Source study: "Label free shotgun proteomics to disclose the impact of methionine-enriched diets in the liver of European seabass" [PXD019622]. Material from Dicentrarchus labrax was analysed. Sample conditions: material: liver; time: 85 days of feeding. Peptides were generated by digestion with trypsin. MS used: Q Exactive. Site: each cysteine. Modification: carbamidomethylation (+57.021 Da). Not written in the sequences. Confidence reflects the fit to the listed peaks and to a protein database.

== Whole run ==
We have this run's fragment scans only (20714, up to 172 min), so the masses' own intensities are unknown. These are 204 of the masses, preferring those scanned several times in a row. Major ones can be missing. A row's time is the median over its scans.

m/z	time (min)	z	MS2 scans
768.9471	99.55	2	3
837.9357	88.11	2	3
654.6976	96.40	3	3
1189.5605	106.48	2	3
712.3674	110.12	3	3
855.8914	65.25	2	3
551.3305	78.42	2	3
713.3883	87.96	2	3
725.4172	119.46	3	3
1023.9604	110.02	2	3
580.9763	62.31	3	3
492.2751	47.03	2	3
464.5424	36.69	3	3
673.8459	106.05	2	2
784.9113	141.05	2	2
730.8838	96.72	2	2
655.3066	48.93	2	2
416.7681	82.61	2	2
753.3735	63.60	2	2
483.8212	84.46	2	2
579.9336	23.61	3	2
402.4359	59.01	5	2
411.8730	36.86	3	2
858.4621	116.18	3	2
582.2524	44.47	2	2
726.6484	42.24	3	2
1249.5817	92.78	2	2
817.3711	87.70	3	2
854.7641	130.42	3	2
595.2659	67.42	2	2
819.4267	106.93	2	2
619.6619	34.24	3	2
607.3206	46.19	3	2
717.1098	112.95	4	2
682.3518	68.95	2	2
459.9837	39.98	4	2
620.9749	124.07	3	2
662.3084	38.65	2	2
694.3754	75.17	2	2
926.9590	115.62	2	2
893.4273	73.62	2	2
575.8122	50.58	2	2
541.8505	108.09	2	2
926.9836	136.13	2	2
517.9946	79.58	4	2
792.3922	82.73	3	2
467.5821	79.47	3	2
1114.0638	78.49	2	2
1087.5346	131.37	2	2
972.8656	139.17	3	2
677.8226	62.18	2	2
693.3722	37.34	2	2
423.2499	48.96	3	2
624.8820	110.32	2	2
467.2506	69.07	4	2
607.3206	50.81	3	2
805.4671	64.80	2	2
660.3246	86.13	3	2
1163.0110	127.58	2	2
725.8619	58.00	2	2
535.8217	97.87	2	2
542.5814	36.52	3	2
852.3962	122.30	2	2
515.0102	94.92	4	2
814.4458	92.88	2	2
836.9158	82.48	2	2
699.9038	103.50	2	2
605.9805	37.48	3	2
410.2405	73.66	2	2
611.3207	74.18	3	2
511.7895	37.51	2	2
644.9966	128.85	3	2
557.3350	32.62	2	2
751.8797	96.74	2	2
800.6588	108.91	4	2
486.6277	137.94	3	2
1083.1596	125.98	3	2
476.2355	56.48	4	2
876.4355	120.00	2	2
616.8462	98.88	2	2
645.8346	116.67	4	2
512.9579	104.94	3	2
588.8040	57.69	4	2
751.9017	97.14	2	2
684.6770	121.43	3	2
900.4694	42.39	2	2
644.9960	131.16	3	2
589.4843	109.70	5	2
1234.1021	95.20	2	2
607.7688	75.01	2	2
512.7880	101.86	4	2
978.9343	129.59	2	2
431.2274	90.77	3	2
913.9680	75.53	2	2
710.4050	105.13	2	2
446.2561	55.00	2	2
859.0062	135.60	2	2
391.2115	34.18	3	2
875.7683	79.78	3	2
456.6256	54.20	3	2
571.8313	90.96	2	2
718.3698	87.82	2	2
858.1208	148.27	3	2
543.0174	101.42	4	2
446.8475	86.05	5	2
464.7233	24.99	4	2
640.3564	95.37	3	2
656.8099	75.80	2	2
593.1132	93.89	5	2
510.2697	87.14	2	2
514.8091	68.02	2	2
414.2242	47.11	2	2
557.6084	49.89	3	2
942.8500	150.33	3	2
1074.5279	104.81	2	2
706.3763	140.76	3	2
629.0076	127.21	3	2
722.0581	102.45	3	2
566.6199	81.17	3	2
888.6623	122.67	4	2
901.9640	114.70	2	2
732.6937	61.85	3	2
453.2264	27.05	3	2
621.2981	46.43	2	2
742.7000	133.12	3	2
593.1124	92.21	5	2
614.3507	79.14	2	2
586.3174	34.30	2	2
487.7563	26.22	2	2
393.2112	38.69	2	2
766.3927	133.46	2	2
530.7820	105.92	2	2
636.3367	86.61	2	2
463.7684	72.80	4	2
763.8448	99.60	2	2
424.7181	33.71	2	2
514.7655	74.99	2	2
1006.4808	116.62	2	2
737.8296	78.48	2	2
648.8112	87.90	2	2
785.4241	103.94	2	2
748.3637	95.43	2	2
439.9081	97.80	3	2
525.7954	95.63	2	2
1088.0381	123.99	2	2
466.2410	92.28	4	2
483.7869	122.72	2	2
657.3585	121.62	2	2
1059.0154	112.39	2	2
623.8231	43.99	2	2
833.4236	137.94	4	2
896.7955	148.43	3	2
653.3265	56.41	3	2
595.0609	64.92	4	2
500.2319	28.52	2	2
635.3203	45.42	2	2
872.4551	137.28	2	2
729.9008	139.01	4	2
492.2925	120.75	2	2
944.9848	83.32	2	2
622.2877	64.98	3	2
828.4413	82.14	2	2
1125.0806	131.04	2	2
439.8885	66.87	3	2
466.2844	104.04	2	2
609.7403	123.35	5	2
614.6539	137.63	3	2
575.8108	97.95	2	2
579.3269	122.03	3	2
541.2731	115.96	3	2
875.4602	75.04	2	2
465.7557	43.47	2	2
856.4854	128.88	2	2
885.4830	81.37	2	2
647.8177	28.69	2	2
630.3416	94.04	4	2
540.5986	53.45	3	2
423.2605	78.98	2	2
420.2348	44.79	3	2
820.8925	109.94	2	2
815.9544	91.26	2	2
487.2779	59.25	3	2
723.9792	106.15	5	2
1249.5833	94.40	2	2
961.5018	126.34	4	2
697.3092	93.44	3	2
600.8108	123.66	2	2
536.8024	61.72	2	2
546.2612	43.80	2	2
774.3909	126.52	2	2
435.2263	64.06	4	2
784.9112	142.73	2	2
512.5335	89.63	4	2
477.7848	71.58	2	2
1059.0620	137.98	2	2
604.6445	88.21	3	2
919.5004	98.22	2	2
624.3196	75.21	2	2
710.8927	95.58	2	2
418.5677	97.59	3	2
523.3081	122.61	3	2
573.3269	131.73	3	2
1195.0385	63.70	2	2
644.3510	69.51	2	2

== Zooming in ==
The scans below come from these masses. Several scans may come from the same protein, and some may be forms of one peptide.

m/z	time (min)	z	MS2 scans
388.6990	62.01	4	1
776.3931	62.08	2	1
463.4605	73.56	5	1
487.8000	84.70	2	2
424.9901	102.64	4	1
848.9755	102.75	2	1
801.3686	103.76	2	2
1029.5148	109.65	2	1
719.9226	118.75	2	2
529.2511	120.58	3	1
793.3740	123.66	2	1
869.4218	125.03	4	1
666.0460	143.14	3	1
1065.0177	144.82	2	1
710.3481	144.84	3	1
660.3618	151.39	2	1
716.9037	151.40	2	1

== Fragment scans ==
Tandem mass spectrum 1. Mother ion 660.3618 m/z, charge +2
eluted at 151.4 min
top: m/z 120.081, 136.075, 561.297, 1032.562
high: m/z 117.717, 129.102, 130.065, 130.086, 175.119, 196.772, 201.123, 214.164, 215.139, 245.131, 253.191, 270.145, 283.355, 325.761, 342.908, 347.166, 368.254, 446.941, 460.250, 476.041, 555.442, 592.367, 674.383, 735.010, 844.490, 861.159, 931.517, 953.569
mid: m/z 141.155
Matched peaks: 175.119 (y1) | 347.166 (y3) | 460.250 (y4) | 561.297 (y5) | 674.383 (y6) | 844.490 (y8) | 931.517 (y9) | 1032.562 (y10) | 270.145 (b3-18)
Sequence: SSLTSGLLTIGDR
Estimated probability: 0.99

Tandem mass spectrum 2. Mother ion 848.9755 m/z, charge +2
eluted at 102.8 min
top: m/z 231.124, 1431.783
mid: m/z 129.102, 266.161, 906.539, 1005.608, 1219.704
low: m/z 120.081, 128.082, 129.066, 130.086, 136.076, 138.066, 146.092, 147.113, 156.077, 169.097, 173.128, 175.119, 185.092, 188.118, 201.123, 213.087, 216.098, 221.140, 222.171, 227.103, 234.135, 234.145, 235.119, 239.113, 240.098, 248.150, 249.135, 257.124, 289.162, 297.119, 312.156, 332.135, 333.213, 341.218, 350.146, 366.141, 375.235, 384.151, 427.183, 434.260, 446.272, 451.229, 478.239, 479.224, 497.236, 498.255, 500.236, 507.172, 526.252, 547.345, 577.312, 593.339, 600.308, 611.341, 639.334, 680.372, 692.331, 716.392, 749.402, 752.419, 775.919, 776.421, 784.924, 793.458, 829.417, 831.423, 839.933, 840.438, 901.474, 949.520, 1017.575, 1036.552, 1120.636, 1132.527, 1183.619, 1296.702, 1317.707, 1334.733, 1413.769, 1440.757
Matched peaks: 175.119 (y1) | 375.235 (y3) | 446.272 (y4) | 593.339 (y5) | 680.372 (y6) | 793.458 (y7) | 906.539 (y8) | 1005.608 (y9) | 1120.636 (y10) | 1219.704 (y11) | 1334.733 (y12) | 1431.783 (y13) | 716.392 (y13(2+)) | 784.924 (y14(2+)) | 266.161 (b2) | 478.239 (b4) | 577.312 (b5) | 692.331 (b6) | 1017.575 (b9) | 1317.707 (y12-17) | 1413.769 (y13-18) | 775.919 (y14-18(2+)) | 248.150 (b2-18) | 249.135 (b2-17) | 173.128 (int IS-28) | 185.092 (int PD-28) | 201.123 (int IS) | 213.087 (int PD) | 235.119 (int HP) | 312.156 (int PDV) | 350.146 (int HPD) | 427.183 (int PDVD) | 526.252 (int PDVDV) | 639.334 (int PDVDVL) | 120.081 (imm F) | 776.421 (y14-18(2+) iso1)
Sequence: KHPDVDVLISFASLR
Estimated probability: 0.99

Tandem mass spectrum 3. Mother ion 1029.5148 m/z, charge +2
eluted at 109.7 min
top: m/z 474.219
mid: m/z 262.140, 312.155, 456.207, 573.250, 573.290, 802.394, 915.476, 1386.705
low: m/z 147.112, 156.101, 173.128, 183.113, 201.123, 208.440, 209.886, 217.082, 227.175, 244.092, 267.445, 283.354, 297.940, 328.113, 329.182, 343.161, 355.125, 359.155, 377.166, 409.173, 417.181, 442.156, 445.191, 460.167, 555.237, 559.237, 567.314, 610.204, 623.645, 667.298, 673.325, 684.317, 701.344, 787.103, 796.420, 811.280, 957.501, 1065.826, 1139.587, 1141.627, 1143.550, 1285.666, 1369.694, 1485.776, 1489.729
Matched peaks: 147.112 (y1) | 262.140 (y2) | 377.166 (y3) | 474.219 (y4) | 573.290 (y5) | 701.344 (y6) | 802.394 (y7) | 915.476 (y8) | 1285.666 (y11) | 1386.705 (y12) | 1485.776 (y13) | 201.123 (b2) | 445.191 (b4) | 573.250 (b5) | 1143.550 (b10) | 359.155 (y3-18) | 456.207 (y4-18) | 684.317 (y6-17) | 1139.587 (y10-17) | 1369.694 (y12-17) | 183.113 (b2-18) | 312.155 (b3-18) | 555.237 (b5-18) | 173.128 (a2) | 217.082 (int SE) | 227.175 (int LL) | 244.092 (int DQ) | 328.113 (int PDD) | 329.182 (int QVT) | 343.161 (int DQV) | 460.167 (int SEDQ)
Sequence: LSEDQVTEQLLTQVPDDK
Estimated probability: 0.99

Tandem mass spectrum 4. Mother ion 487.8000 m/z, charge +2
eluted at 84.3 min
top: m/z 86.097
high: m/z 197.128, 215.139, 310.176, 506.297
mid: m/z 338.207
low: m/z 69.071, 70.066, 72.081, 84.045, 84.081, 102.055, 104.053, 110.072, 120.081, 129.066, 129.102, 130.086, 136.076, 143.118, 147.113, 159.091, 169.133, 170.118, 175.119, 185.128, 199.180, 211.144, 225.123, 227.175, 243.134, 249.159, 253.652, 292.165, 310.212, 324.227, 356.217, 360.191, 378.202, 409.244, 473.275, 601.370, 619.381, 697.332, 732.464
Matched peaks: 147.113 (y1) | 310.176 (y2) | 409.244 (y3) | 506.297 (y4) | 253.652 (y4(2+)) | 619.381 (y5) | 732.464 (y6) | 243.134 (b2) | 356.217 (b3) | 129.102 (y1-18) | 130.086 (y1-17) | 292.165 (y2-18) | 225.123 (b2-18) | 338.207 (b3-18) | 102.055 (a1) | 215.139 (a2) | 169.133 (int PV-28) | 197.128 (int PV) | 199.180 (int IL-28) | 211.144 (int LP) | 227.175 (int IL) | 310.212 (int LPV) | 324.227 (int LLP) | 360.191 (int PVY) | 473.275 (int LPVY) | 70.066 (imm P) | 72.081 (imm V) | 84.045 (imm E-18) | 84.081 (imm K-17) | 86.097 (imm L/I) | 136.076 (imm Y)
Sequence: EILLPVYK
Estimated probability: 0.99

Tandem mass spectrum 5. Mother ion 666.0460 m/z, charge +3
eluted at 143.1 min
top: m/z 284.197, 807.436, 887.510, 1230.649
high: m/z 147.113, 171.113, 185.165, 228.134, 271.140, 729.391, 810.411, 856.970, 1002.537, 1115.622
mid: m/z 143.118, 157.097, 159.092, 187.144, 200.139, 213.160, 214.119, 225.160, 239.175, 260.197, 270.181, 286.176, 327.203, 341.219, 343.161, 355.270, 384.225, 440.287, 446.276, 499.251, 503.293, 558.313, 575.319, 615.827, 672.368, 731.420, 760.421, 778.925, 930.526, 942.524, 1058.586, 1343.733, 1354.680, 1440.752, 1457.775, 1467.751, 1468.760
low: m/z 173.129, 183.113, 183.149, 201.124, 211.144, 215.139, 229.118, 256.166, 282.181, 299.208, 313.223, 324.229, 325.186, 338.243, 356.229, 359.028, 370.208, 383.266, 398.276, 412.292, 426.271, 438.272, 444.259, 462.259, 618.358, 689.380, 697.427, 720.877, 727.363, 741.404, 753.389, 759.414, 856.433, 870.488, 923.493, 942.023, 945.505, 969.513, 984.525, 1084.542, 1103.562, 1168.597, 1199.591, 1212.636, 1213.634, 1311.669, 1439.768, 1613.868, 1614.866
Matched peaks: 147.113 (y1) | 260.197 (y2) | 446.276 (y3) | 575.319 (y4) | 731.420 (y5) | 887.510 (y7) | 444.259 (y7(2+)) | 1002.537 (y8) | 1115.622 (y9) | 558.313 (y9(2+)) | 1230.649 (y10) | 615.827 (y10(2+)) | 1343.733 (y11) | 672.368 (y11(2+)) | 1457.775 (y12) | 729.391 (y12(2+)) | 778.925 (y13(2+)) | 1613.868 (y14) | 807.436 (y14(2+)) | 856.970 (y15(2+)) | 942.023 (y17(2+)) | 171.113 (b2) | 284.197 (b3) | 383.266 (b4) | 440.287 (b5) | 870.488 (y7-17) | 984.525 (y8-18) | 1212.636 (y10-18) | 1439.768 (y12-18) | 1440.752 (y12-17) | 720.877 (y12-17(2+)) | 143.118 (a2) | 355.270 (a4) | 412.292 (a5) | 157.097 (int VG) | 185.165 (int LV-28) | 200.139 (int NL-28) | 201.124 (int LD-28) | 213.160 (int LV) | 214.119 (int VN) | 228.134 (int NL) | 229.118 (int LD) | 256.166 (int VGV) | 270.181 (int GLV) | 271.140 (int GVN) | 327.203 (int VNL) | 343.161 (int NLD) | 370.208 (int VGVN) | 384.225 (int GVNL) | 159.092 (imm W) | 942.524 (y17(2+) iso1) | 1213.634 (y10-18 iso1) | 1614.866 (y14 iso1)
Sequence: LGLVGVNLDLN(+0.98)GVREWLK
Estimated probability: 0.99

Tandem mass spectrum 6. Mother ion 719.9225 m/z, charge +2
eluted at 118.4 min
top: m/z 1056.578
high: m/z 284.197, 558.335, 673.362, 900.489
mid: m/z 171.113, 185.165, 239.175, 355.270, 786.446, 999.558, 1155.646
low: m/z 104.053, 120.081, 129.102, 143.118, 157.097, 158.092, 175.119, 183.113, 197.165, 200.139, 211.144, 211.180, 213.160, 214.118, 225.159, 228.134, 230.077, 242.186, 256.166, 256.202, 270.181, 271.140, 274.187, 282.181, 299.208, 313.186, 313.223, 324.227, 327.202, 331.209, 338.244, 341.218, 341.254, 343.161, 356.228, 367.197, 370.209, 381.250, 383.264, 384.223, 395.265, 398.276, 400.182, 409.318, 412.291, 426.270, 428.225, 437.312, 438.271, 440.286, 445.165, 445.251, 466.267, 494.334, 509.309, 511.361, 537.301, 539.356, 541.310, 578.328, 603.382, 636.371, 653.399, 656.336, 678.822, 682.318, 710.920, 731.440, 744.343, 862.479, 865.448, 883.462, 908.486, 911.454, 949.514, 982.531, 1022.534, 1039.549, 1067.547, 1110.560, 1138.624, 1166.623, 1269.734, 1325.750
Relative to scan 5, this peptide measures about 557.29 Da lighter. Recurring here: scan 5's b2, b3, b4 and b5. Moved by the same mass: scan 5's y8 to 445.251 (y4 here), y9 to 558.335 (y5 here), y10 to 673.362 (y6 here), y11 to 786.446 (y7 here), y12 to 900.489 (y8 here).
Matched peaks: 175.119 (y1) | 274.187 (y2) | 331.209 (y3) | 445.251 (y4) | 558.335 (y5) | 673.362 (y6) | 786.446 (y7) | 900.489 (y8) | 999.558 (y9) | 1056.578 (y10) | 1155.646 (y11) | 578.328 (y11(2+)) | 1325.750 (y13) | 171.113 (b2) | 284.197 (b3) | 383.264 (b4) | 440.286 (b5) | 539.356 (b6) | 653.399 (b7) | 158.092 (y1-17) | 428.225 (y4-17) | 541.310 (y5-17) | 656.336 (y6-17) | 883.462 (y8-17) | 982.531 (y9-17) | 1039.549 (y10-17) | 1138.624 (y11-17) | 636.371 (b7-17) | 143.118 (a2) | 256.202 (a3) | 355.270 (a4) | 412.291 (a5) | 511.361 (a6) | 710.920 (p-18(2+)) | 129.102 (int VG-28) | 157.097 (int VG) | 185.165 (int LV-28) | 200.139 (int NL-28) | 213.160 (int LV) | 214.118 (int VN) | 228.134 (int NL) | 256.166 (int VGV) | 270.181 (int GLV) | 271.140 (int GVN) | 327.202 (int VNL) | 343.161 (int NLD) | 370.209 (int VGVN) | 384.223 (int GVNL) | 400.182 (int DLNG)
Sequence: LGLVGVNLDLNGVR
Estimated probability: 0.99

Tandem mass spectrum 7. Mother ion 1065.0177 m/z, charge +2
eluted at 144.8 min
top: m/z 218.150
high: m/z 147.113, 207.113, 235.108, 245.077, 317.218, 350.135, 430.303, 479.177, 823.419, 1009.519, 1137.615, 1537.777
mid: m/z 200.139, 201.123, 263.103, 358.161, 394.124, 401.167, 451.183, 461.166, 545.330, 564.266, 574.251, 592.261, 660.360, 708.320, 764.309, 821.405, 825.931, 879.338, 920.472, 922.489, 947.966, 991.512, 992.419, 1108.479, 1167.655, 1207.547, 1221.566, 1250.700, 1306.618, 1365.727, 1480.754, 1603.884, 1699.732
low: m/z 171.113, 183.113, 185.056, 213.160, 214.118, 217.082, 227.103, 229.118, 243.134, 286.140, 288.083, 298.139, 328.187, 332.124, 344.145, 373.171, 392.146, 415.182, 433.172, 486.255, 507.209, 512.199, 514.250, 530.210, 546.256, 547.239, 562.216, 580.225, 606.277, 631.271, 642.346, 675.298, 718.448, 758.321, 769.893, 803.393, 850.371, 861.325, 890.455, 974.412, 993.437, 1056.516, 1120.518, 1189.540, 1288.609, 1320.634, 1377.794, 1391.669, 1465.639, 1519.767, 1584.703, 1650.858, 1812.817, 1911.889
Matched peaks: 147.113 (y1) | 218.150 (y2) | 317.218 (y3) | 430.303 (y4) | 545.330 (y5) | 660.360 (y6) | 823.419 (y7) | 922.489 (y8) | 1009.519 (y9) | 1137.615 (y10) | 1250.700 (y11) | 1365.727 (y12) | 1480.754 (y13) | 1537.777 (y14) | 1650.858 (y15) | 825.931 (y15(2+)) | 890.455 (y16(2+)) | 947.966 (y17(2+)) | 235.108 (b2) | 350.135 (b3) | 479.177 (b4) | 592.261 (b5) | 764.309 (b7) | 879.338 (b8) | 992.419 (b9) | 1120.518 (b10) | 1207.547 (b11) | 1306.618 (b12) | 1584.703 (b14) | 1699.732 (b15) | 850.371 (b15(2+)) | 1812.817 (b16) | 1911.889 (b17) | 200.139 (y2-18) | 201.123 (y2-17) | 642.346 (y6-18) | 991.512 (y9-18) | 1519.767 (y14-18) | 332.124 (b3-18) | 461.166 (b4-18) | 574.251 (b5-18) | 631.271 (b6-18) | 861.325 (b8-18) | 974.412 (b9-18) | 1189.540 (b11-18) | 1288.609 (b12-18) | 207.113 (a2) | 451.183 (a4) | 564.266 (a5) | 171.113 (int LG) | 213.160 (int LV) | 217.082 (int DE-28) | 229.118 (int DI) | 243.134 (int EL) | 245.077 (int DE) | 263.103 (int FD) | 286.140 (int LGD) | 288.083 (int GDD) | 328.187 (int DLV) | 344.145 (int DDI) | 358.161 (int DEL) | 392.146 (int FDE) | 394.124 (int YDD) | 401.167 (int LGDD) | 415.182 (int DELG) | 507.209 (int YDDL)
Sequence: SFDELGDDIKSVYDDLVAK
Estimated probability: 0.99

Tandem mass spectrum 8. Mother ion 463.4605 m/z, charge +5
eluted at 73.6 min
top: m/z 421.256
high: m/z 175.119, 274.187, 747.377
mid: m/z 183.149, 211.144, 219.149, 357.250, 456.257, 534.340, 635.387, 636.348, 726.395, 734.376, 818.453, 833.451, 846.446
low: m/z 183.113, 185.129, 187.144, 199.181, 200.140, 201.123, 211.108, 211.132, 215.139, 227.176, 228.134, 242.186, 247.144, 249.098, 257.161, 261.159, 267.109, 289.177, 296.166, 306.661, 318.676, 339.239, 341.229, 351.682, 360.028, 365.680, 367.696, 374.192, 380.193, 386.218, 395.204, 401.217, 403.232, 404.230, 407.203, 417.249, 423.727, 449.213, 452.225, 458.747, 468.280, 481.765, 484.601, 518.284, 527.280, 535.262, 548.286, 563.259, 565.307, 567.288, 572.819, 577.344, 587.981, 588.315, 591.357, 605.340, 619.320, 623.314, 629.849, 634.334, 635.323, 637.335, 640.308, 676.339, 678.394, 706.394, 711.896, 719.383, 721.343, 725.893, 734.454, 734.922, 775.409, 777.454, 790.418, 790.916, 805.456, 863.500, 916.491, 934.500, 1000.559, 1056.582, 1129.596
Matched peaks: 175.119 (y1) | 274.187 (y2) | 421.256 (y3) | 211.132 (y3(2+)) | 534.340 (y4) | 635.387 (y5) | 734.454 (y6) | 863.500 (y7) | 1000.559 (y8) | 1129.596 (y9) | 565.307 (y9(2+)) | 185.129 (b2) | 341.229 (b3) | 456.257 (b4) | 619.320 (b5) | 747.377 (b6) | 374.192 (b6(2+)) | 846.446 (b7) | 423.727 (b7(2+)) | 1056.582 (b9) | 725.893 (b12(2+)) | 790.418 (b13(2+)) | 527.280 (b13(3+)) | 257.161 (y2-17) | 404.230 (y3-17) | 365.680 (b6-17(2+)) | 719.383 (a6) | 818.453 (a7) | 183.113 (int VT-18) | 183.149 (int PL-28) | 187.144 (int TI-28) | 200.140 (int QV-28) | 201.123 (int VT) | 211.144 (int PL) | 215.139 (int TI) | 219.149 (int FV-28) | 228.134 (int QV) | 242.186 (int LK) | 247.144 (int FV) | 249.098 (int EH-18) | 261.159 (int IF) | 267.109 (int EH) | 339.239 (int PLK) | 395.204 (int KEH) | 468.280 (int PLKE) | 548.286 (int IRDY) | 563.259 (int RDYQ) | 605.340 (int PLKEH) | 726.395 (b12(2+) iso1) | 790.916 (b13(2+) iso1)
Sequence: AIRDYQVPLKEHEVTIFVR
Estimated probability: 0.99

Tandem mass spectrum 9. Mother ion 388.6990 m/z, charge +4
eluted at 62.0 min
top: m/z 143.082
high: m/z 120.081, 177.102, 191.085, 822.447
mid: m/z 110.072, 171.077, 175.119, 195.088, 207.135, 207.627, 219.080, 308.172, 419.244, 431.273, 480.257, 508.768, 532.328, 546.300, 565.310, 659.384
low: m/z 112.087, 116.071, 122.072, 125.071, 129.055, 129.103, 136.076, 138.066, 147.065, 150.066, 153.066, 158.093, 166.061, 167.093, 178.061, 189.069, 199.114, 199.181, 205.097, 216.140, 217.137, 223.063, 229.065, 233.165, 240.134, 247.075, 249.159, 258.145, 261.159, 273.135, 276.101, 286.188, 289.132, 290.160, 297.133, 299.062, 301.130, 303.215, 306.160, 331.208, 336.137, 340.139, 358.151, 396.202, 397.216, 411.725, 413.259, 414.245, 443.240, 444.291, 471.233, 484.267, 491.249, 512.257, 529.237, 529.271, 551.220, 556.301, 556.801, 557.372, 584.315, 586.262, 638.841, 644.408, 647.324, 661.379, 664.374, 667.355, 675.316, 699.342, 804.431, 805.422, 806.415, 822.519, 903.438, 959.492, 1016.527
Matched peaks: 175.119 (y1) | 303.215 (y2) | 431.273 (y3) | 216.140 (y3(2+)) | 546.300 (y4) | 659.384 (y5) | 822.447 (y6) | 411.725 (y6(2+)) | 480.257 (y7(2+)) | 1016.527 (y8) | 508.768 (y8(2+)) | 565.310 (y9(2+)) | 638.841 (y10(2+)) | 667.355 (y11(2+)) | 219.080 (b2) | 276.101 (b3) | 158.093 (y1-17) | 286.188 (y2-17) | 413.259 (y3-18) | 414.245 (y3-17) | 207.627 (y3-17(2+)) | 529.271 (y4-17) | 804.431 (y6-18) | 805.422 (y6-17) | 556.301 (y9-18(2+)) | 556.801 (y9-17(2+)) | 191.085 (a2) | 167.093 (int GH-28) | 177.102 (int GF-28) | 189.069 (int MG) | 195.088 (int GH) | 205.097 (int GF) | 233.165 (int FI-28) | 261.159 (int FI) | 273.135 (int HY-28) | 301.130 (int HY) | 308.172 (int IGH) | 336.137 (int MGF) | 358.151 (int GHY) | 471.233 (int IGHY) | 110.072 (imm H) | 112.087 (imm R-17) | 120.081 (imm F) | 136.076 (imm Y)
Sequence: SMGFIGHYLDQKR
Estimated probability: 0.99

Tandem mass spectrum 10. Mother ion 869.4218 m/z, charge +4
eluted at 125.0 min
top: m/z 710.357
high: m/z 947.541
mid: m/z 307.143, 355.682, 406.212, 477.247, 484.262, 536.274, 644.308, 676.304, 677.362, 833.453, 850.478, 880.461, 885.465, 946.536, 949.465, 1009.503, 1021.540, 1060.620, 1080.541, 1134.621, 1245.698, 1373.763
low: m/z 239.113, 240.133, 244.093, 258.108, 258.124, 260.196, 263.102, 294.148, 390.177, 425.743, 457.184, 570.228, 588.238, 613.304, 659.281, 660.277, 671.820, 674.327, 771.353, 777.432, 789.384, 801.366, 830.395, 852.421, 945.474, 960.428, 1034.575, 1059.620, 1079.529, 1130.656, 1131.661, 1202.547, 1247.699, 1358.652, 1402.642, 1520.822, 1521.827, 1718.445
Matched peaks: 484.262 (y4) | 613.304 (y5) | 710.357 (y6) | 355.682 (y6(2+)) | 880.461 (y8) | 1009.503 (y9) | 1080.541 (y10) | 258.108 (int AEG)
Sequence: SAFDSTM(+15.99)ETMQYPQIHTIAIIAEGIPEAHTR
Estimated probability: 0.30
Also possible: SAFDSTMETM(+15.99)QYPQIHTIAIIAEGIPEAHTR, 0.30
Apparently also in the isolation window: SQFGANAILGVSLAVCK (2+), giving 307.143 (y2) | 406.212 (y3) | 477.247 (y4) | 676.304 (b7) | 677.362 (y6) | 789.384 (b8) | 833.453 (y8) | 946.536 (y9) | 1059.620 (y10) | 1130.656 (y11)

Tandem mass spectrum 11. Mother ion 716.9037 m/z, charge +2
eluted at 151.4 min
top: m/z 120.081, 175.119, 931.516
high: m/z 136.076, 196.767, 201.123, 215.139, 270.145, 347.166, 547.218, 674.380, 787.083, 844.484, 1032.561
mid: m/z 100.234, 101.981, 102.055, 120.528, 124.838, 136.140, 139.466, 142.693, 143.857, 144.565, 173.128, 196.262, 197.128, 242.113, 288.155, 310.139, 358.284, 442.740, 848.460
Against scan 1, this peptide measures about 113.08 Da heavier. Shared peaks include scan 1's y1, y3, y6, y8, y9 and y10.
Matched peaks: 175.119 (y1) | 347.166 (y3) | 674.380 (y6) | 844.484 (y8) | 931.516 (y9) | 1032.561 (y10) | 201.123 (b2) | 288.155 (b3) | 270.145 (b3-18) | 173.128 (a2) | 197.128 (int LT-18) | 215.139 (int LT)
Sequence: ISSLTSGLLTIGDR
Estimated probability: 0.99

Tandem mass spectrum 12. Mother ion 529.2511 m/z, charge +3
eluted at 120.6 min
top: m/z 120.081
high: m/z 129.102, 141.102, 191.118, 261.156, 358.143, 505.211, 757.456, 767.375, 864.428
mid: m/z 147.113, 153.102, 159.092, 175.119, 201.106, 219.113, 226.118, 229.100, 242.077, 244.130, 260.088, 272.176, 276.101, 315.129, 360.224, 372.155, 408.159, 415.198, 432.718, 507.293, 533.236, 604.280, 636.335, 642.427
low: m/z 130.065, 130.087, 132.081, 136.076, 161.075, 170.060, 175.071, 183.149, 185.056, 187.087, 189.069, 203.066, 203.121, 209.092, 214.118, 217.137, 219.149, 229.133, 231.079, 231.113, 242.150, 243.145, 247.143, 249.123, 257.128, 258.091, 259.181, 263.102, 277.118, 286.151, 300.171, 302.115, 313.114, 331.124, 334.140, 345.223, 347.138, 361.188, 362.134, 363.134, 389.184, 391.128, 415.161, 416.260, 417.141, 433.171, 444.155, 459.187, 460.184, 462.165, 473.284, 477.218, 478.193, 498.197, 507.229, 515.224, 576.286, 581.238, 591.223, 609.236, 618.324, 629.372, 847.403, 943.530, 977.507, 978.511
Matched peaks: 147.113 (y1) | 261.156 (y2) | 360.224 (y3) | 507.293 (y4) | 636.335 (y5) | 767.375 (y6) | 864.428 (y7) | 432.718 (y7(2+)) | 977.507 (y8) | 219.113 (b2) | 334.140 (b3) | 478.193 (b5) | 609.236 (b6) | 129.102 (y1-18) | 130.087 (y1-17) | 243.145 (y2-18) | 244.130 (y2-17) | 618.324 (y5-18) | 847.403 (y7-17) | 460.184 (b5-18) | 591.223 (b6-18) | 191.118 (a2) | 581.238 (a6) | 242.077 (int DSG-18) | 258.091 (int SGM-18) | 260.088 (int DSG) | 276.101 (int SGM) | 358.143 (int PME) | 361.188 (int FVN) | 389.184 (int SGML) | 391.128 (int DSGM) | 408.159 (int MEF) | 505.211 (int PMEF) | 507.229 (int MEFV) | 604.280 (int PMEFV) | 120.081 (imm F) | 978.511 (y8 iso1)
Sequence: AFDSGMLPMEFVNK
Estimated probability: 0.99
Apparently also in the isolation window: LWDLLLQR (2+), giving 175.119 (y1) | 300.171 (b2) | 415.198 (b3) | 416.260 (y3) | 642.427 (y5) | 757.456 (y6) | 943.530 (y7)

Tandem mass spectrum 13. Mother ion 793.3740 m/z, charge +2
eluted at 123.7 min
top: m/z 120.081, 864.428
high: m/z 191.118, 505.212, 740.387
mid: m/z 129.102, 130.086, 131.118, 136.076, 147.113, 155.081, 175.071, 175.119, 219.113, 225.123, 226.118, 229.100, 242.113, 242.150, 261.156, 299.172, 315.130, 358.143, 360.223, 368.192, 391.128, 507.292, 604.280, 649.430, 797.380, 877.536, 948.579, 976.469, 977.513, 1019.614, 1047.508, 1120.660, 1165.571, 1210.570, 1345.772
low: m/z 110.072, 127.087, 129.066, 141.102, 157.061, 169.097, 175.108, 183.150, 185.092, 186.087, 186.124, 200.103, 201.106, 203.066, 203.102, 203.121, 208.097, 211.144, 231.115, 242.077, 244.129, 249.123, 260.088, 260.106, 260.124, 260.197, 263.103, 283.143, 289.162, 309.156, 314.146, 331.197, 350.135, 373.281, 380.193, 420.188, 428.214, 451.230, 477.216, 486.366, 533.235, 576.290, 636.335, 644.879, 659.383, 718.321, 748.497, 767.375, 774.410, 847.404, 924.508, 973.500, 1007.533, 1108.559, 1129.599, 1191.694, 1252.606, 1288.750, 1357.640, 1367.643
The same neutral mass as scan 12, at another charge, but 3 min later. Shared peaks include that scan's y1, y2, y3, y4, y5, y6, y7 and y8.
Matched peaks: 147.113 (y1) | 261.156 (y2) | 360.223 (y3) | 507.292 (y4) | 636.335 (y5) | 767.375 (y6) | 864.428 (y7) | 977.513 (y8) | 1108.559 (y9) | 1165.571 (y10) | 1252.606 (y11) | 1367.643 (y12) | 219.113 (b2) | 129.102 (y1-18) | 130.086 (y1-17) | 244.129 (y2-17) | 847.404 (y7-17) | 191.118 (a2) | 242.077 (int DSG-18) | 260.088 (int DSG) | 350.135 (int FDS) | 358.143 (int PME) | 391.128 (int DSGM) | 505.212 (int PMEF) | 604.280 (int PMEFV) | 718.321 (int PMEFVN) | 120.081 (imm F)
Sequence: AFDSGMLPMEFVNK
Estimated probability: 0.99

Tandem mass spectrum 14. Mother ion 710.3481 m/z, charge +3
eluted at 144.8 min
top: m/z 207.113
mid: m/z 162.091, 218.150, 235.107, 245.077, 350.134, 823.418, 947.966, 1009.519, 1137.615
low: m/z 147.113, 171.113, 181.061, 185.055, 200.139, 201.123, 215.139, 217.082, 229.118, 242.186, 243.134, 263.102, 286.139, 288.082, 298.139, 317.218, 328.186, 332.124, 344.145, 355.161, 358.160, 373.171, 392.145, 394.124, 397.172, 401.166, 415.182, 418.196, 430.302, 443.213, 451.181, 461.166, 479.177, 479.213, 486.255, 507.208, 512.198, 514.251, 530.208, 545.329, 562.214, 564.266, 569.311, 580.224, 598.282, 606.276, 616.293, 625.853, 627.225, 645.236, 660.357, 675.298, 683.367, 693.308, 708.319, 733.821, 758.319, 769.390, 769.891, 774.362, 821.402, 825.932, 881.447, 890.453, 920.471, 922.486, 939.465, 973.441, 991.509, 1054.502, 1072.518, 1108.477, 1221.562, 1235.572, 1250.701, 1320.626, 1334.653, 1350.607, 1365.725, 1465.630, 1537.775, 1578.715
The same neutral mass as scan 7, at another charge and at about the same time. The peaks in common include scan 7's y9, y10, y11, y12, y14, y15(2+), y16(2+) and y17(2+).
Matched peaks: 147.113 (y1) | 218.150 (y2) | 317.218 (y3) | 430.302 (y4) | 545.329 (y5) | 660.357 (y6) | 823.418 (y7) | 922.486 (y8) | 1009.519 (y9) | 1137.615 (y10) | 569.311 (y10(2+)) | 1250.701 (y11) | 625.853 (y11(2+)) | 1365.725 (y12) | 683.367 (y12(2+)) | 1537.775 (y14) | 769.390 (y14(2+)) | 825.932 (y15(2+)) | 890.453 (y16(2+)) | 947.966 (y17(2+)) | 235.107 (b2) | 350.134 (b3) | 479.177 (b4) | 200.139 (y2-18) | 201.123 (y2-17) | 991.509 (y9-18) | 881.447 (y16-18(2+)) | 332.124 (b3-18) | 461.166 (b4-18) | 207.113 (a2) | 451.181 (a4) | 171.113 (int LG) | 215.139 (int EL-28) | 217.082 (int DE-28) | 229.118 (int DI) | 242.186 (int IK) | 243.134 (int EL) | 245.077 (int DE) | 263.102 (int FD) | 286.139 (int LGD) | 288.082 (int GDD) | 328.186 (int DLV) | 344.145 (int DDI) | 358.160 (int DEL) | 392.145 (int FDE) | 394.124 (int YDD) | 401.166 (int LGDD) | 415.182 (int DELG) | 443.213 (int DDLV) | 507.208 (int YDDL) | 769.891 (y14(2+) iso1)
Sequence: SFDELGDDIKSVYDDLVAK
Estimated probability: 0.99

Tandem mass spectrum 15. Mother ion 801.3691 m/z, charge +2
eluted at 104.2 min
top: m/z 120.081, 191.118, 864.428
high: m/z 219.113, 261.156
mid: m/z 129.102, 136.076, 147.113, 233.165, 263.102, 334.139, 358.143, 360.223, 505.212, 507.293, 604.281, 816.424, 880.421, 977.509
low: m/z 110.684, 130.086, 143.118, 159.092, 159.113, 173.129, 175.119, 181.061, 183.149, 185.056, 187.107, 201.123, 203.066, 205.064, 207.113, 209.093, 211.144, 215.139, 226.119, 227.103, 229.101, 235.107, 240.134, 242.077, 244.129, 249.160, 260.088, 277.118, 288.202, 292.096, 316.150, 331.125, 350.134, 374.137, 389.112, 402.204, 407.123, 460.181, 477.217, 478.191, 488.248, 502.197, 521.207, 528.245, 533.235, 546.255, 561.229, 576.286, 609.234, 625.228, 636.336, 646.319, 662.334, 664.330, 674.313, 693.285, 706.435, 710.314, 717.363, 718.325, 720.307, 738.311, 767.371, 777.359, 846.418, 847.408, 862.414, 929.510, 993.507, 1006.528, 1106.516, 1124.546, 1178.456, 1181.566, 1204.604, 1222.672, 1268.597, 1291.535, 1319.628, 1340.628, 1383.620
Compared with scan 13, the neutral mass is about 15.99 Da heavier. Shared peaks include scan 13's y1, y2, y3, y4, y5, y6, y7 and y8. Shifted by that mass: that scan's y9 to 1124.546, y10 to 1181.566, y11 to 1268.597, y12 to 1383.620.
Matched peaks: 147.113 (y1) | 261.156 (y2) | 360.223 (y3) | 507.293 (y4) | 636.336 (y5) | 767.371 (y6) | 864.428 (y7) | 977.509 (y8) | 1124.546 (y9) | 1181.566 (y10) | 1268.597 (y11) | 1383.620 (y12) | 219.113 (b2) | 334.139 (b3) | 478.191 (b5) | 625.228 (b6) | 738.311 (b7) | 129.102 (y1-18) | 130.086 (y1-17) | 244.129 (y2-17) | 846.418 (y7-18) | 847.408 (y7-17) | 1204.604 (y11-64) | 1319.628 (y12-64) | 460.181 (b5-18) | 561.229 (b6-64) | 674.313 (b7-64) | 720.307 (b7-18) | 191.118 (a2) | 710.314 (a7) | 183.149 (int LP-28) | 185.056 (int DS-18) | 203.066 (int DS) | 205.064 (int GM(+15.99)) | 211.144 (int LP) | 229.101 (int PM) | 235.107 (int FD-28) | 242.077 (int DSG-18) | 260.088 (int DSG) | 263.102 (int FD) | 277.118 (int EF) | 292.096 (int SGM(+15.99)) | 350.134 (int FDS) | 358.143 (int PME) | 407.123 (int DSGM(+15.99)) | 505.212 (int PMEF) | 604.281 (int PMEFV) | 718.325 (int PMEFVN) | 120.081 (imm F)
Sequence: AFDSGM(+15.99)LPMEFVNK
Estimated probability: 0.99

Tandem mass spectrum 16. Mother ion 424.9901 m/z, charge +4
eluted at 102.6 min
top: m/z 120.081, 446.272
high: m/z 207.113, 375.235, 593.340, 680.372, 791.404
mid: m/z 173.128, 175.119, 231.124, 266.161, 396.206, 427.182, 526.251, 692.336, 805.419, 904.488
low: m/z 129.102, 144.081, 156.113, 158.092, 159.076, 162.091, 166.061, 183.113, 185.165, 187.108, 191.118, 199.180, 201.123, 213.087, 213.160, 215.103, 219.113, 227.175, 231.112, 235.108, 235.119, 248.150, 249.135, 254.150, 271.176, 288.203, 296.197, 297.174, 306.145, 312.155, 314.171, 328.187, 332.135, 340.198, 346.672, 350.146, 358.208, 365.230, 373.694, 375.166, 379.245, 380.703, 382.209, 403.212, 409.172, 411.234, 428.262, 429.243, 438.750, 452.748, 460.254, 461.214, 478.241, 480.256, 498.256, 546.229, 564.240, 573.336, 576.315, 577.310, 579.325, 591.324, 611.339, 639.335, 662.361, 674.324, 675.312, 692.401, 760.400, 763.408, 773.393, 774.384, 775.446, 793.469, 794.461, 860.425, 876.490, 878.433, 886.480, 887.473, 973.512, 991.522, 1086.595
The same neutral mass as scan 2, in a different charge state and at about the same time. Shared peaks include that scan's b4, b5, b6, y1, y3, y4, y5 and y6.
Matched peaks: 175.119 (y1) | 288.203 (y2) | 375.235 (y3) | 446.272 (y4) | 593.340 (y5) | 297.174 (y5(2+)) | 680.372 (y6) | 266.161 (b2) | 478.241 (b4) | 577.310 (b5) | 692.336 (b6) | 346.672 (b6(2+)) | 791.404 (b7) | 396.206 (b7(2+)) | 904.488 (b8) | 452.748 (b8(2+)) | 158.092 (y1-17) | 271.176 (y2-17) | 358.208 (y3-17) | 428.262 (y4-18) | 429.243 (y4-17) | 576.315 (y5-17) | 662.361 (y6-18) | 775.446 (y7-18) | 248.150 (b2-18) | 249.135 (b2-17) | 461.214 (b4-17) | 231.112 (b4-17(2+)) | 674.324 (b6-18) | 675.312 (b6-17) | 773.393 (b7-18) | 774.384 (b7-17) | 886.480 (b8-18) | 1086.595 (b10-18) | 763.408 (a7) | 876.490 (a8) | 159.076 (int AS) | 173.128 (int IS-28) | 183.113 (int IS-18) | 185.165 (int VL-28) | 187.108 (int DV-28) | 191.118 (int FA-28) | 199.180 (int LI-28) | 201.123 (int IS) | 207.113 (int SF-28) | 213.087 (int PD) | 213.160 (int VL) | 215.103 (int DV) | 219.113 (int FA) | 227.175 (int LI) | 235.108 (int SF) | 235.119 (int HP) | 306.145 (int SFA) | 312.155 (int PDV) | 314.171 (int VDV) | 328.187 (int DVL) | 350.146 (int HPD) | 427.182 (int PDVD) | 526.251 (int PDVDV) | 639.335 (int PDVDVL) | 120.081 (imm F)
Sequence: KHPDVDVLISFASLR
Estimated probability: 0.99

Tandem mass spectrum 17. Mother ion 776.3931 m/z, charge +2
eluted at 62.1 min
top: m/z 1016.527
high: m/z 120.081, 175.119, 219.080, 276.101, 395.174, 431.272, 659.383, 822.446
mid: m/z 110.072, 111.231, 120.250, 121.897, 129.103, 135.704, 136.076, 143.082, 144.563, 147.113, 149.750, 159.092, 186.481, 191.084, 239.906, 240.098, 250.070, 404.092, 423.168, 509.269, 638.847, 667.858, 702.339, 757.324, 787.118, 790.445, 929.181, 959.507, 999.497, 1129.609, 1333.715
The same neutral mass as scan 9, at another charge and at about the same time. Recurring here: scan 9's b2, b3, y1, y3, y5, y6, y8 and y10(2+).
Matched peaks: 175.119 (y1) | 431.272 (y3) | 659.383 (y5) | 822.446 (y6) | 959.507 (y7) | 1016.527 (y8) | 1129.609 (y9) | 638.847 (y10(2+)) | 219.080 (b2) | 276.101 (b3) | 423.168 (b4) | 999.497 (y8-17) | 191.084 (a2) | 395.174 (a4) | 110.072 (imm H) | 120.081 (imm F) | 136.076 (imm Y)
Sequence: SMGFIGHYLDQKR
Estimated probability: 0.99

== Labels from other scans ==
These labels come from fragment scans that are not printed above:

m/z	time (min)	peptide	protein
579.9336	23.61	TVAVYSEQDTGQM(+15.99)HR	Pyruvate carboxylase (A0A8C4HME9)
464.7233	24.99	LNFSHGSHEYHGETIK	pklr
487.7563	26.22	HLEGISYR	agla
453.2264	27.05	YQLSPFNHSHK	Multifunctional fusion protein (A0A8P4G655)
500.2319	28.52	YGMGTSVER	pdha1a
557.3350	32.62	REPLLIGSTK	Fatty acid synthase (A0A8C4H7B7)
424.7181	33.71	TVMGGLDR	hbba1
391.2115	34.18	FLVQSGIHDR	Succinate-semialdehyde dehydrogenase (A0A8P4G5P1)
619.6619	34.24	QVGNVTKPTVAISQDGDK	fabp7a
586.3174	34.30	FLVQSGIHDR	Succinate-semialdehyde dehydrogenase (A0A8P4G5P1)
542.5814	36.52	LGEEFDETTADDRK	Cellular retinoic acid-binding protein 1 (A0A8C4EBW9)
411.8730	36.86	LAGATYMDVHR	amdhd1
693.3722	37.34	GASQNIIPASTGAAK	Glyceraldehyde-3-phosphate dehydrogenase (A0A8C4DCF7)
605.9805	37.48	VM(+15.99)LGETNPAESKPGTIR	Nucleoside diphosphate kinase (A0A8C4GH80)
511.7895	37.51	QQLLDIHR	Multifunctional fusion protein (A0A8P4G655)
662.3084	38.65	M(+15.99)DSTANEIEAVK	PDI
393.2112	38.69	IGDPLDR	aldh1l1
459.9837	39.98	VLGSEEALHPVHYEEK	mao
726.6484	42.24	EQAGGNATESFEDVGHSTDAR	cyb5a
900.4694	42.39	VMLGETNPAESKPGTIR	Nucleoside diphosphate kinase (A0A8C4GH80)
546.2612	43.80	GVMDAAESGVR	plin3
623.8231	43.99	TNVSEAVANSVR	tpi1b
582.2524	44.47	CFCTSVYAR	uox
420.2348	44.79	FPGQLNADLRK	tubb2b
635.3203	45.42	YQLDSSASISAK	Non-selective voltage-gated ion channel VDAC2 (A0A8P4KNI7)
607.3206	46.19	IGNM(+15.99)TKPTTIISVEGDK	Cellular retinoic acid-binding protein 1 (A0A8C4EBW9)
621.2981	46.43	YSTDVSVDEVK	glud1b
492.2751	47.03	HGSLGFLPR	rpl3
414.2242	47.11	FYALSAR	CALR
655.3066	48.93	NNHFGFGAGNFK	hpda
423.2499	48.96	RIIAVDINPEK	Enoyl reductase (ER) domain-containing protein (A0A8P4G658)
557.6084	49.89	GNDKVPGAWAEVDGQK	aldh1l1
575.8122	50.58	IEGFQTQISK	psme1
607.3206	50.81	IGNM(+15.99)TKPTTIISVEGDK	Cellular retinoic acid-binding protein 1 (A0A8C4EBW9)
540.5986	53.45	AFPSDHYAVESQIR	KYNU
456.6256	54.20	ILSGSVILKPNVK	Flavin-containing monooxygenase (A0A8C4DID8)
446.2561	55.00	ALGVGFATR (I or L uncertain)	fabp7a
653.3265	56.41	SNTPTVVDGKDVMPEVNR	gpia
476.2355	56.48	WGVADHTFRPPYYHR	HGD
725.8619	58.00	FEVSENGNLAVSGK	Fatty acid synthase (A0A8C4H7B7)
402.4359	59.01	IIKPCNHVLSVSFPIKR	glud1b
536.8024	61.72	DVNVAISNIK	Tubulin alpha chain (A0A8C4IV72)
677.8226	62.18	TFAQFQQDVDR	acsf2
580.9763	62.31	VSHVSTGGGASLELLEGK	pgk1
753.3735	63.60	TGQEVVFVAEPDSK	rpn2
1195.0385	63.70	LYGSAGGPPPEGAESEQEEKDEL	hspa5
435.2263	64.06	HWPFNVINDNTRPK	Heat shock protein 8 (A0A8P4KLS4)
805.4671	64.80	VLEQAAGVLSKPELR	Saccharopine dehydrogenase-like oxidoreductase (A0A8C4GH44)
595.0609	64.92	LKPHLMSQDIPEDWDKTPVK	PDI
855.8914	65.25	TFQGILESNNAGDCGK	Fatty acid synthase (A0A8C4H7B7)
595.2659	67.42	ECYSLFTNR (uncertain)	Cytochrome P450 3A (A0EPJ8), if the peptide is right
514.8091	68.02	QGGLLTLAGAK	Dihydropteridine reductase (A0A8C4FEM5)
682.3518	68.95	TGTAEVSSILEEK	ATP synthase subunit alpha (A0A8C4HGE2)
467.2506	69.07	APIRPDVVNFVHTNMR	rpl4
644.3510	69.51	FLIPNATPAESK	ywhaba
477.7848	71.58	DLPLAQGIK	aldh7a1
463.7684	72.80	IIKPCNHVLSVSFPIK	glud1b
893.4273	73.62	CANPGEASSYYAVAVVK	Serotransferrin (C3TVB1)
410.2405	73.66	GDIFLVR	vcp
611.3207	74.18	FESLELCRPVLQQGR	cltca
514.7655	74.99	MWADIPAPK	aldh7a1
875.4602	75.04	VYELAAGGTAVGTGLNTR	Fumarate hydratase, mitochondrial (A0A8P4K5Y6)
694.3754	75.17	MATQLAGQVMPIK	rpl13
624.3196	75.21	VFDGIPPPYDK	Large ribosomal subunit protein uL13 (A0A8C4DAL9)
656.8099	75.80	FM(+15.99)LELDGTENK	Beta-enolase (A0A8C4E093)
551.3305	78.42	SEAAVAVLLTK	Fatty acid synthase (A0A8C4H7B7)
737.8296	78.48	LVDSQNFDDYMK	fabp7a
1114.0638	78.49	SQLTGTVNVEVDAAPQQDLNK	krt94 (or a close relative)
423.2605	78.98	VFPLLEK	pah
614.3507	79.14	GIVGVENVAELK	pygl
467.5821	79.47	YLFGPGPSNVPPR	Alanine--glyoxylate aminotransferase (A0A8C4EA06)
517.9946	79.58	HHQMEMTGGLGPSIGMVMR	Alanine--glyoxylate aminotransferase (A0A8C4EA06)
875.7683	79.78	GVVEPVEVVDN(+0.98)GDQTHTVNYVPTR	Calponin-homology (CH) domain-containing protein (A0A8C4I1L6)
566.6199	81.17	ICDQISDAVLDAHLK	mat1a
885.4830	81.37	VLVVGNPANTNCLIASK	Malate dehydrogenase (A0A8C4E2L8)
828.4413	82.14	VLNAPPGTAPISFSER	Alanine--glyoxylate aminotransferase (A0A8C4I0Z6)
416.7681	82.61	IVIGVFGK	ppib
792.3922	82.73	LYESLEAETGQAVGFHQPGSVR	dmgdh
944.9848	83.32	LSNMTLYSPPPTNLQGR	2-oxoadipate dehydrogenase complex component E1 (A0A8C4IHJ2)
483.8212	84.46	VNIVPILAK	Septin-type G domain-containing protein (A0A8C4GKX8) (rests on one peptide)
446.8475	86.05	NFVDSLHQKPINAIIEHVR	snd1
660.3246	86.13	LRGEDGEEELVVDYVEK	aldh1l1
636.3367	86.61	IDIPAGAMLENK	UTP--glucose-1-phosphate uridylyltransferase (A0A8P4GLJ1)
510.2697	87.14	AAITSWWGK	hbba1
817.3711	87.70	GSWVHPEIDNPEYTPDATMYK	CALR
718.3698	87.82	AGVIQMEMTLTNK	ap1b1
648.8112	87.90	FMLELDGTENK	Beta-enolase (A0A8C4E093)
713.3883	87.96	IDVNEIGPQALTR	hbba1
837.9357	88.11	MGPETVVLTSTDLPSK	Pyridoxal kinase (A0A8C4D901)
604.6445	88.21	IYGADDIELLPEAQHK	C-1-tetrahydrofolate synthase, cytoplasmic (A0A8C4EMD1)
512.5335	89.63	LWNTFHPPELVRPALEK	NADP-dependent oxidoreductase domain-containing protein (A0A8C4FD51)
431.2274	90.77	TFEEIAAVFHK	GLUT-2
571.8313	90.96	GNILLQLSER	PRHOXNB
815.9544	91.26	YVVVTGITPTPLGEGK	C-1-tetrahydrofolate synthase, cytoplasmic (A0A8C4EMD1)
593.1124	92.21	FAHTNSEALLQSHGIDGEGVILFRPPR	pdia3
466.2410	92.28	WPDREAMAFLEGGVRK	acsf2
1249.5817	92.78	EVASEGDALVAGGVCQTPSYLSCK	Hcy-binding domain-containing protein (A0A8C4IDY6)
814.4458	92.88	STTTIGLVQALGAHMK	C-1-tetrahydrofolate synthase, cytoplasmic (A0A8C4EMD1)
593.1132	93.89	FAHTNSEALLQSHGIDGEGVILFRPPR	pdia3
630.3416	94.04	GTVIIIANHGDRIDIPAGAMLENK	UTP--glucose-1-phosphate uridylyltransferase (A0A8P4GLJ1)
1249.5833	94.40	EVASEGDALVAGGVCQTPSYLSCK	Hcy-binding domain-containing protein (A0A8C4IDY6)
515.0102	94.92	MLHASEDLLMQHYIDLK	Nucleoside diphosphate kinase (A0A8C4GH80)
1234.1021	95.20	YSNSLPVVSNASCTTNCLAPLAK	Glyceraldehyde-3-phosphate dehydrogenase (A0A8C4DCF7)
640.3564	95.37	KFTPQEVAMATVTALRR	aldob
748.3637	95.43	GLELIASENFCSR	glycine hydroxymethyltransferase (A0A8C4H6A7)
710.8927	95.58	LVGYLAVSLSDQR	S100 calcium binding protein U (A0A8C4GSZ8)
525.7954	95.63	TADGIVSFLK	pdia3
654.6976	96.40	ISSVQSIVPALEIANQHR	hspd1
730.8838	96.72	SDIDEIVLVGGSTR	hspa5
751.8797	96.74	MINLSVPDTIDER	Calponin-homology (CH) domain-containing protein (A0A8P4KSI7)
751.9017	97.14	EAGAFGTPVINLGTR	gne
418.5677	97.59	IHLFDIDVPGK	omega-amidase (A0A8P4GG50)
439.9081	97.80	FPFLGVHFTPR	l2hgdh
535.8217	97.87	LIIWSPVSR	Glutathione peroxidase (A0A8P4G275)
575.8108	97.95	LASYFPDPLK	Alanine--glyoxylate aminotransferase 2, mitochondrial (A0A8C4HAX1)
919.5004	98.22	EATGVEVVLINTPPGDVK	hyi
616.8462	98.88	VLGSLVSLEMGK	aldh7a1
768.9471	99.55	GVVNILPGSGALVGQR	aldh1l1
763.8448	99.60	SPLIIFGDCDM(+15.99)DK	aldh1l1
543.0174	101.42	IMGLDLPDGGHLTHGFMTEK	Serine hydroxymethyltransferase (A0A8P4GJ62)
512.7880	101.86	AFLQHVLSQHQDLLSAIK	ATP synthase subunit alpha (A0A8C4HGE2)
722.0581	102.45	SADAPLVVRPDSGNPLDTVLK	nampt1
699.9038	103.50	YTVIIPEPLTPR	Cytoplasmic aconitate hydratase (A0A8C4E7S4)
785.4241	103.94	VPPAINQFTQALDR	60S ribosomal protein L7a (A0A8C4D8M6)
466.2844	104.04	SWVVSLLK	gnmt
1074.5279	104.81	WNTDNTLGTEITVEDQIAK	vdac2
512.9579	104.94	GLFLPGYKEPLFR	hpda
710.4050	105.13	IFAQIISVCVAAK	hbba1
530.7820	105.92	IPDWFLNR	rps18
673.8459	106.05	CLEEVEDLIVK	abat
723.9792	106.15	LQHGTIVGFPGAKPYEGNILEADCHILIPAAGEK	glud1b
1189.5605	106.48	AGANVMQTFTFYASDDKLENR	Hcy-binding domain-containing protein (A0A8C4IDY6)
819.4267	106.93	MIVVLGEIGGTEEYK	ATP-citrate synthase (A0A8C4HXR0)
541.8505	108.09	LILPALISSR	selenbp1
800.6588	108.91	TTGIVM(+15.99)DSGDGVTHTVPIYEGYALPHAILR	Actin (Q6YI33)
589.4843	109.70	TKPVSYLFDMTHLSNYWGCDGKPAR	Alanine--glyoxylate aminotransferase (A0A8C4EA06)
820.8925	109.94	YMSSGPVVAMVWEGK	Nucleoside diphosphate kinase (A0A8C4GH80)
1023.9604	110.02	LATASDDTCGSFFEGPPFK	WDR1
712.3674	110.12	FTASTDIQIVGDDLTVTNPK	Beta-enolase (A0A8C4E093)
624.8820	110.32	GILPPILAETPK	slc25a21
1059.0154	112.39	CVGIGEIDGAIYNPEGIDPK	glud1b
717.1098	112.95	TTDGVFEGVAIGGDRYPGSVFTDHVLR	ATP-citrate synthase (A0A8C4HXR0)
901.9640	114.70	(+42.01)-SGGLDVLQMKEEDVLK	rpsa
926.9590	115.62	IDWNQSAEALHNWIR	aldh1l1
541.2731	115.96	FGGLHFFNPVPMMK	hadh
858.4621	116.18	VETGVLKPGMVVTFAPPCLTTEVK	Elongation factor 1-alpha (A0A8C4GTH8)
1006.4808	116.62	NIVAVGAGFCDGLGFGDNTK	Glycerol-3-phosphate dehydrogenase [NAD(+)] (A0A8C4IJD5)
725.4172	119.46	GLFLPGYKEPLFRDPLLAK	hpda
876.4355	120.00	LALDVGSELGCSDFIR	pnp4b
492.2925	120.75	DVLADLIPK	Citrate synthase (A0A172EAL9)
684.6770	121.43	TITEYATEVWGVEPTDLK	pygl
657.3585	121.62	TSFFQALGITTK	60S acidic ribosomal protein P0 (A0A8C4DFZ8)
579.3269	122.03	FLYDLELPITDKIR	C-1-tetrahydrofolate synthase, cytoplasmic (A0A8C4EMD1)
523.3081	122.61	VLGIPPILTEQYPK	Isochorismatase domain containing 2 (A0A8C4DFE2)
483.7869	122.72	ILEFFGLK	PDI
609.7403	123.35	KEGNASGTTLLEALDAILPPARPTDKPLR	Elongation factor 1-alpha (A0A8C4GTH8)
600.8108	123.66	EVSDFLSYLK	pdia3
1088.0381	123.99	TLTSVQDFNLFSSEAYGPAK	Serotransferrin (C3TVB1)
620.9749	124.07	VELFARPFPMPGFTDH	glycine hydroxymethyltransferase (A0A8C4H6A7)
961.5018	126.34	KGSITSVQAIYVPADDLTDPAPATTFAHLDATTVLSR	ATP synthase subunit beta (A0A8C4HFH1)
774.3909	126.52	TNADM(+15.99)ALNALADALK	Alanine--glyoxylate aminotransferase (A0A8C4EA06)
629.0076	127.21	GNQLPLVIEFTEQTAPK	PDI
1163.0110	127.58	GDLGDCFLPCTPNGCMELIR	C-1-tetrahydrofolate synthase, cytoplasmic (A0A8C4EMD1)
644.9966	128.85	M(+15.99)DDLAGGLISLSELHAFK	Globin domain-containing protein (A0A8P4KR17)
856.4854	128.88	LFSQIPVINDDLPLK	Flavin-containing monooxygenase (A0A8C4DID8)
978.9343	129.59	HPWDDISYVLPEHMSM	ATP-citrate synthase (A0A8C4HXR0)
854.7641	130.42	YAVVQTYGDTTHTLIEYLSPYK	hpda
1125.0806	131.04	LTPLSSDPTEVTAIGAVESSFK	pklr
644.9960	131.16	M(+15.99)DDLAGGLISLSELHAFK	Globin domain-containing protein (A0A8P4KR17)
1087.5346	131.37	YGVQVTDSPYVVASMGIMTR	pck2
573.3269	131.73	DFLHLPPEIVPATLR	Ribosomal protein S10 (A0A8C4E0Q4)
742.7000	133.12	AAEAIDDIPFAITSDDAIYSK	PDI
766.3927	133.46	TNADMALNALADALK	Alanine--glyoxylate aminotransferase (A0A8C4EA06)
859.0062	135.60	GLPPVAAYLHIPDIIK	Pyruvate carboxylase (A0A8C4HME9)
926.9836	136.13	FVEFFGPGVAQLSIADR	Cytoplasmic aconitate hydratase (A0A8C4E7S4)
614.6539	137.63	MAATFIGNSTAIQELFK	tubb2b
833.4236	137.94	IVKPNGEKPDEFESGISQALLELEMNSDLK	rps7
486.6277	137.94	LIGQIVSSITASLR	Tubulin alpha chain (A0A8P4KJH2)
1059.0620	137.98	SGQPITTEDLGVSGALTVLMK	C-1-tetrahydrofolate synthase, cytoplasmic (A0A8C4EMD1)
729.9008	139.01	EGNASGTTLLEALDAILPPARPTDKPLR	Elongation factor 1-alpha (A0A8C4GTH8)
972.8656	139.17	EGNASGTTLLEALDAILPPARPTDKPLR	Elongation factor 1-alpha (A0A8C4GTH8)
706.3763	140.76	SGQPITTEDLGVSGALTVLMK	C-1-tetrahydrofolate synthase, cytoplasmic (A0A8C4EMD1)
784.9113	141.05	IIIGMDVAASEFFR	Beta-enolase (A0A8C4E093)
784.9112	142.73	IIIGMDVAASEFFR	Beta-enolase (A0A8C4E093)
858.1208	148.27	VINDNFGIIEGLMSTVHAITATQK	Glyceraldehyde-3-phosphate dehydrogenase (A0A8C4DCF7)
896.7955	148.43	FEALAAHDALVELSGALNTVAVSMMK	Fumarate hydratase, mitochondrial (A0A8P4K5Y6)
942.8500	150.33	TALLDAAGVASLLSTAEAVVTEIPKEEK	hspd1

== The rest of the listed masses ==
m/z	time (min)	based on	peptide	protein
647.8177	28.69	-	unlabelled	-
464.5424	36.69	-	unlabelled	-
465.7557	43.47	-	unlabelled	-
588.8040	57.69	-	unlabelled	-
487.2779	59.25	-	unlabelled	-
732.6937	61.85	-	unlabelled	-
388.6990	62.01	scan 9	SMGFIGHYLDQKR	ATP-citrate synthase (A0A8C4HXR0)
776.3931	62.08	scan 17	SMGFIGHYLDQKR	ATP-citrate synthase (A0A8C4HXR0)
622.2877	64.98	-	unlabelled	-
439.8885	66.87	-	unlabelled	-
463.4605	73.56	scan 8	AIRDYQVPLKEHEVTIFVR	ATP-citrate synthase (A0A8C4HXR0)
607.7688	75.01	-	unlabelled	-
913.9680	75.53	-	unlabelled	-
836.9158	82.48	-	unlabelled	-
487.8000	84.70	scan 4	EILLPVYK	ATP-citrate synthase (A0A8C4HXR0)
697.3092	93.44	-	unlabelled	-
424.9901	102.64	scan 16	KHPDVDVLISFASLR	ATP-citrate synthase (A0A8C4HXR0)
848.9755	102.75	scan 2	KHPDVDVLISFASLR	ATP-citrate synthase (A0A8C4HXR0)
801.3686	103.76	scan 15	AFDSGM(+15.99)LPMEFVNK	ATP-citrate synthase (A0A8C4HXR0)
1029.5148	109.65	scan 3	LSEDQVTEQLLTQVPDDK	a variant or close relative of ATP-citrate synthase (A0A8C4HXR0)
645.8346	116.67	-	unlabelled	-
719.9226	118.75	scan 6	LGLVGVNLDLNGVR	ATP-citrate synthase (A0A8C4HXR0)
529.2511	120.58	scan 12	AFDSGMLPMEFVNK	ATP-citrate synthase (A0A8C4HXR0)
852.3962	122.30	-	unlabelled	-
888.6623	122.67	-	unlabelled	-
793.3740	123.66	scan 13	AFDSGMLPMEFVNK	ATP-citrate synthase (A0A8C4HXR0)
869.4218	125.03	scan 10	SAFDSTM(+15.99)ETMQYPQIHTIAIIAEGIPEAHTR (only a guess)	ATP-citrate synthase (A0A8C4HXR0), if the peptide is right
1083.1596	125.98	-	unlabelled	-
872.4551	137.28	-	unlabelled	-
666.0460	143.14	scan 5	LGLVGVNLDLN(+0.98)GVREWLK	ATP-citrate synthase (A0A8C4HXR0)
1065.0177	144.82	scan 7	SFDELGDDIKSVYDDLVAK	ATP-citrate synthase (A0A8C4HXR0)
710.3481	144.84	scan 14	SFDELGDDIKSVYDDLVAK	ATP-citrate synthase (A0A8C4HXR0)
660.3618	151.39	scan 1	SSLTSGLLTIGDR	ATP-citrate synthase (A0A8C4HXR0)
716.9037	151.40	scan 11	ISSLTSGLLTIGDR	ATP-citrate synthase (A0A8C4HXR0)

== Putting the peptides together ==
- Scans 1, 2, 3, 4, 5, 6, 7, 8, 9, 11, 12, 13, 14, 15, 16 and 17: 11 peptides of ATP-citrate synthase (A0A8C4HXR0) or of its close relatives. Scan 10 may belong here too.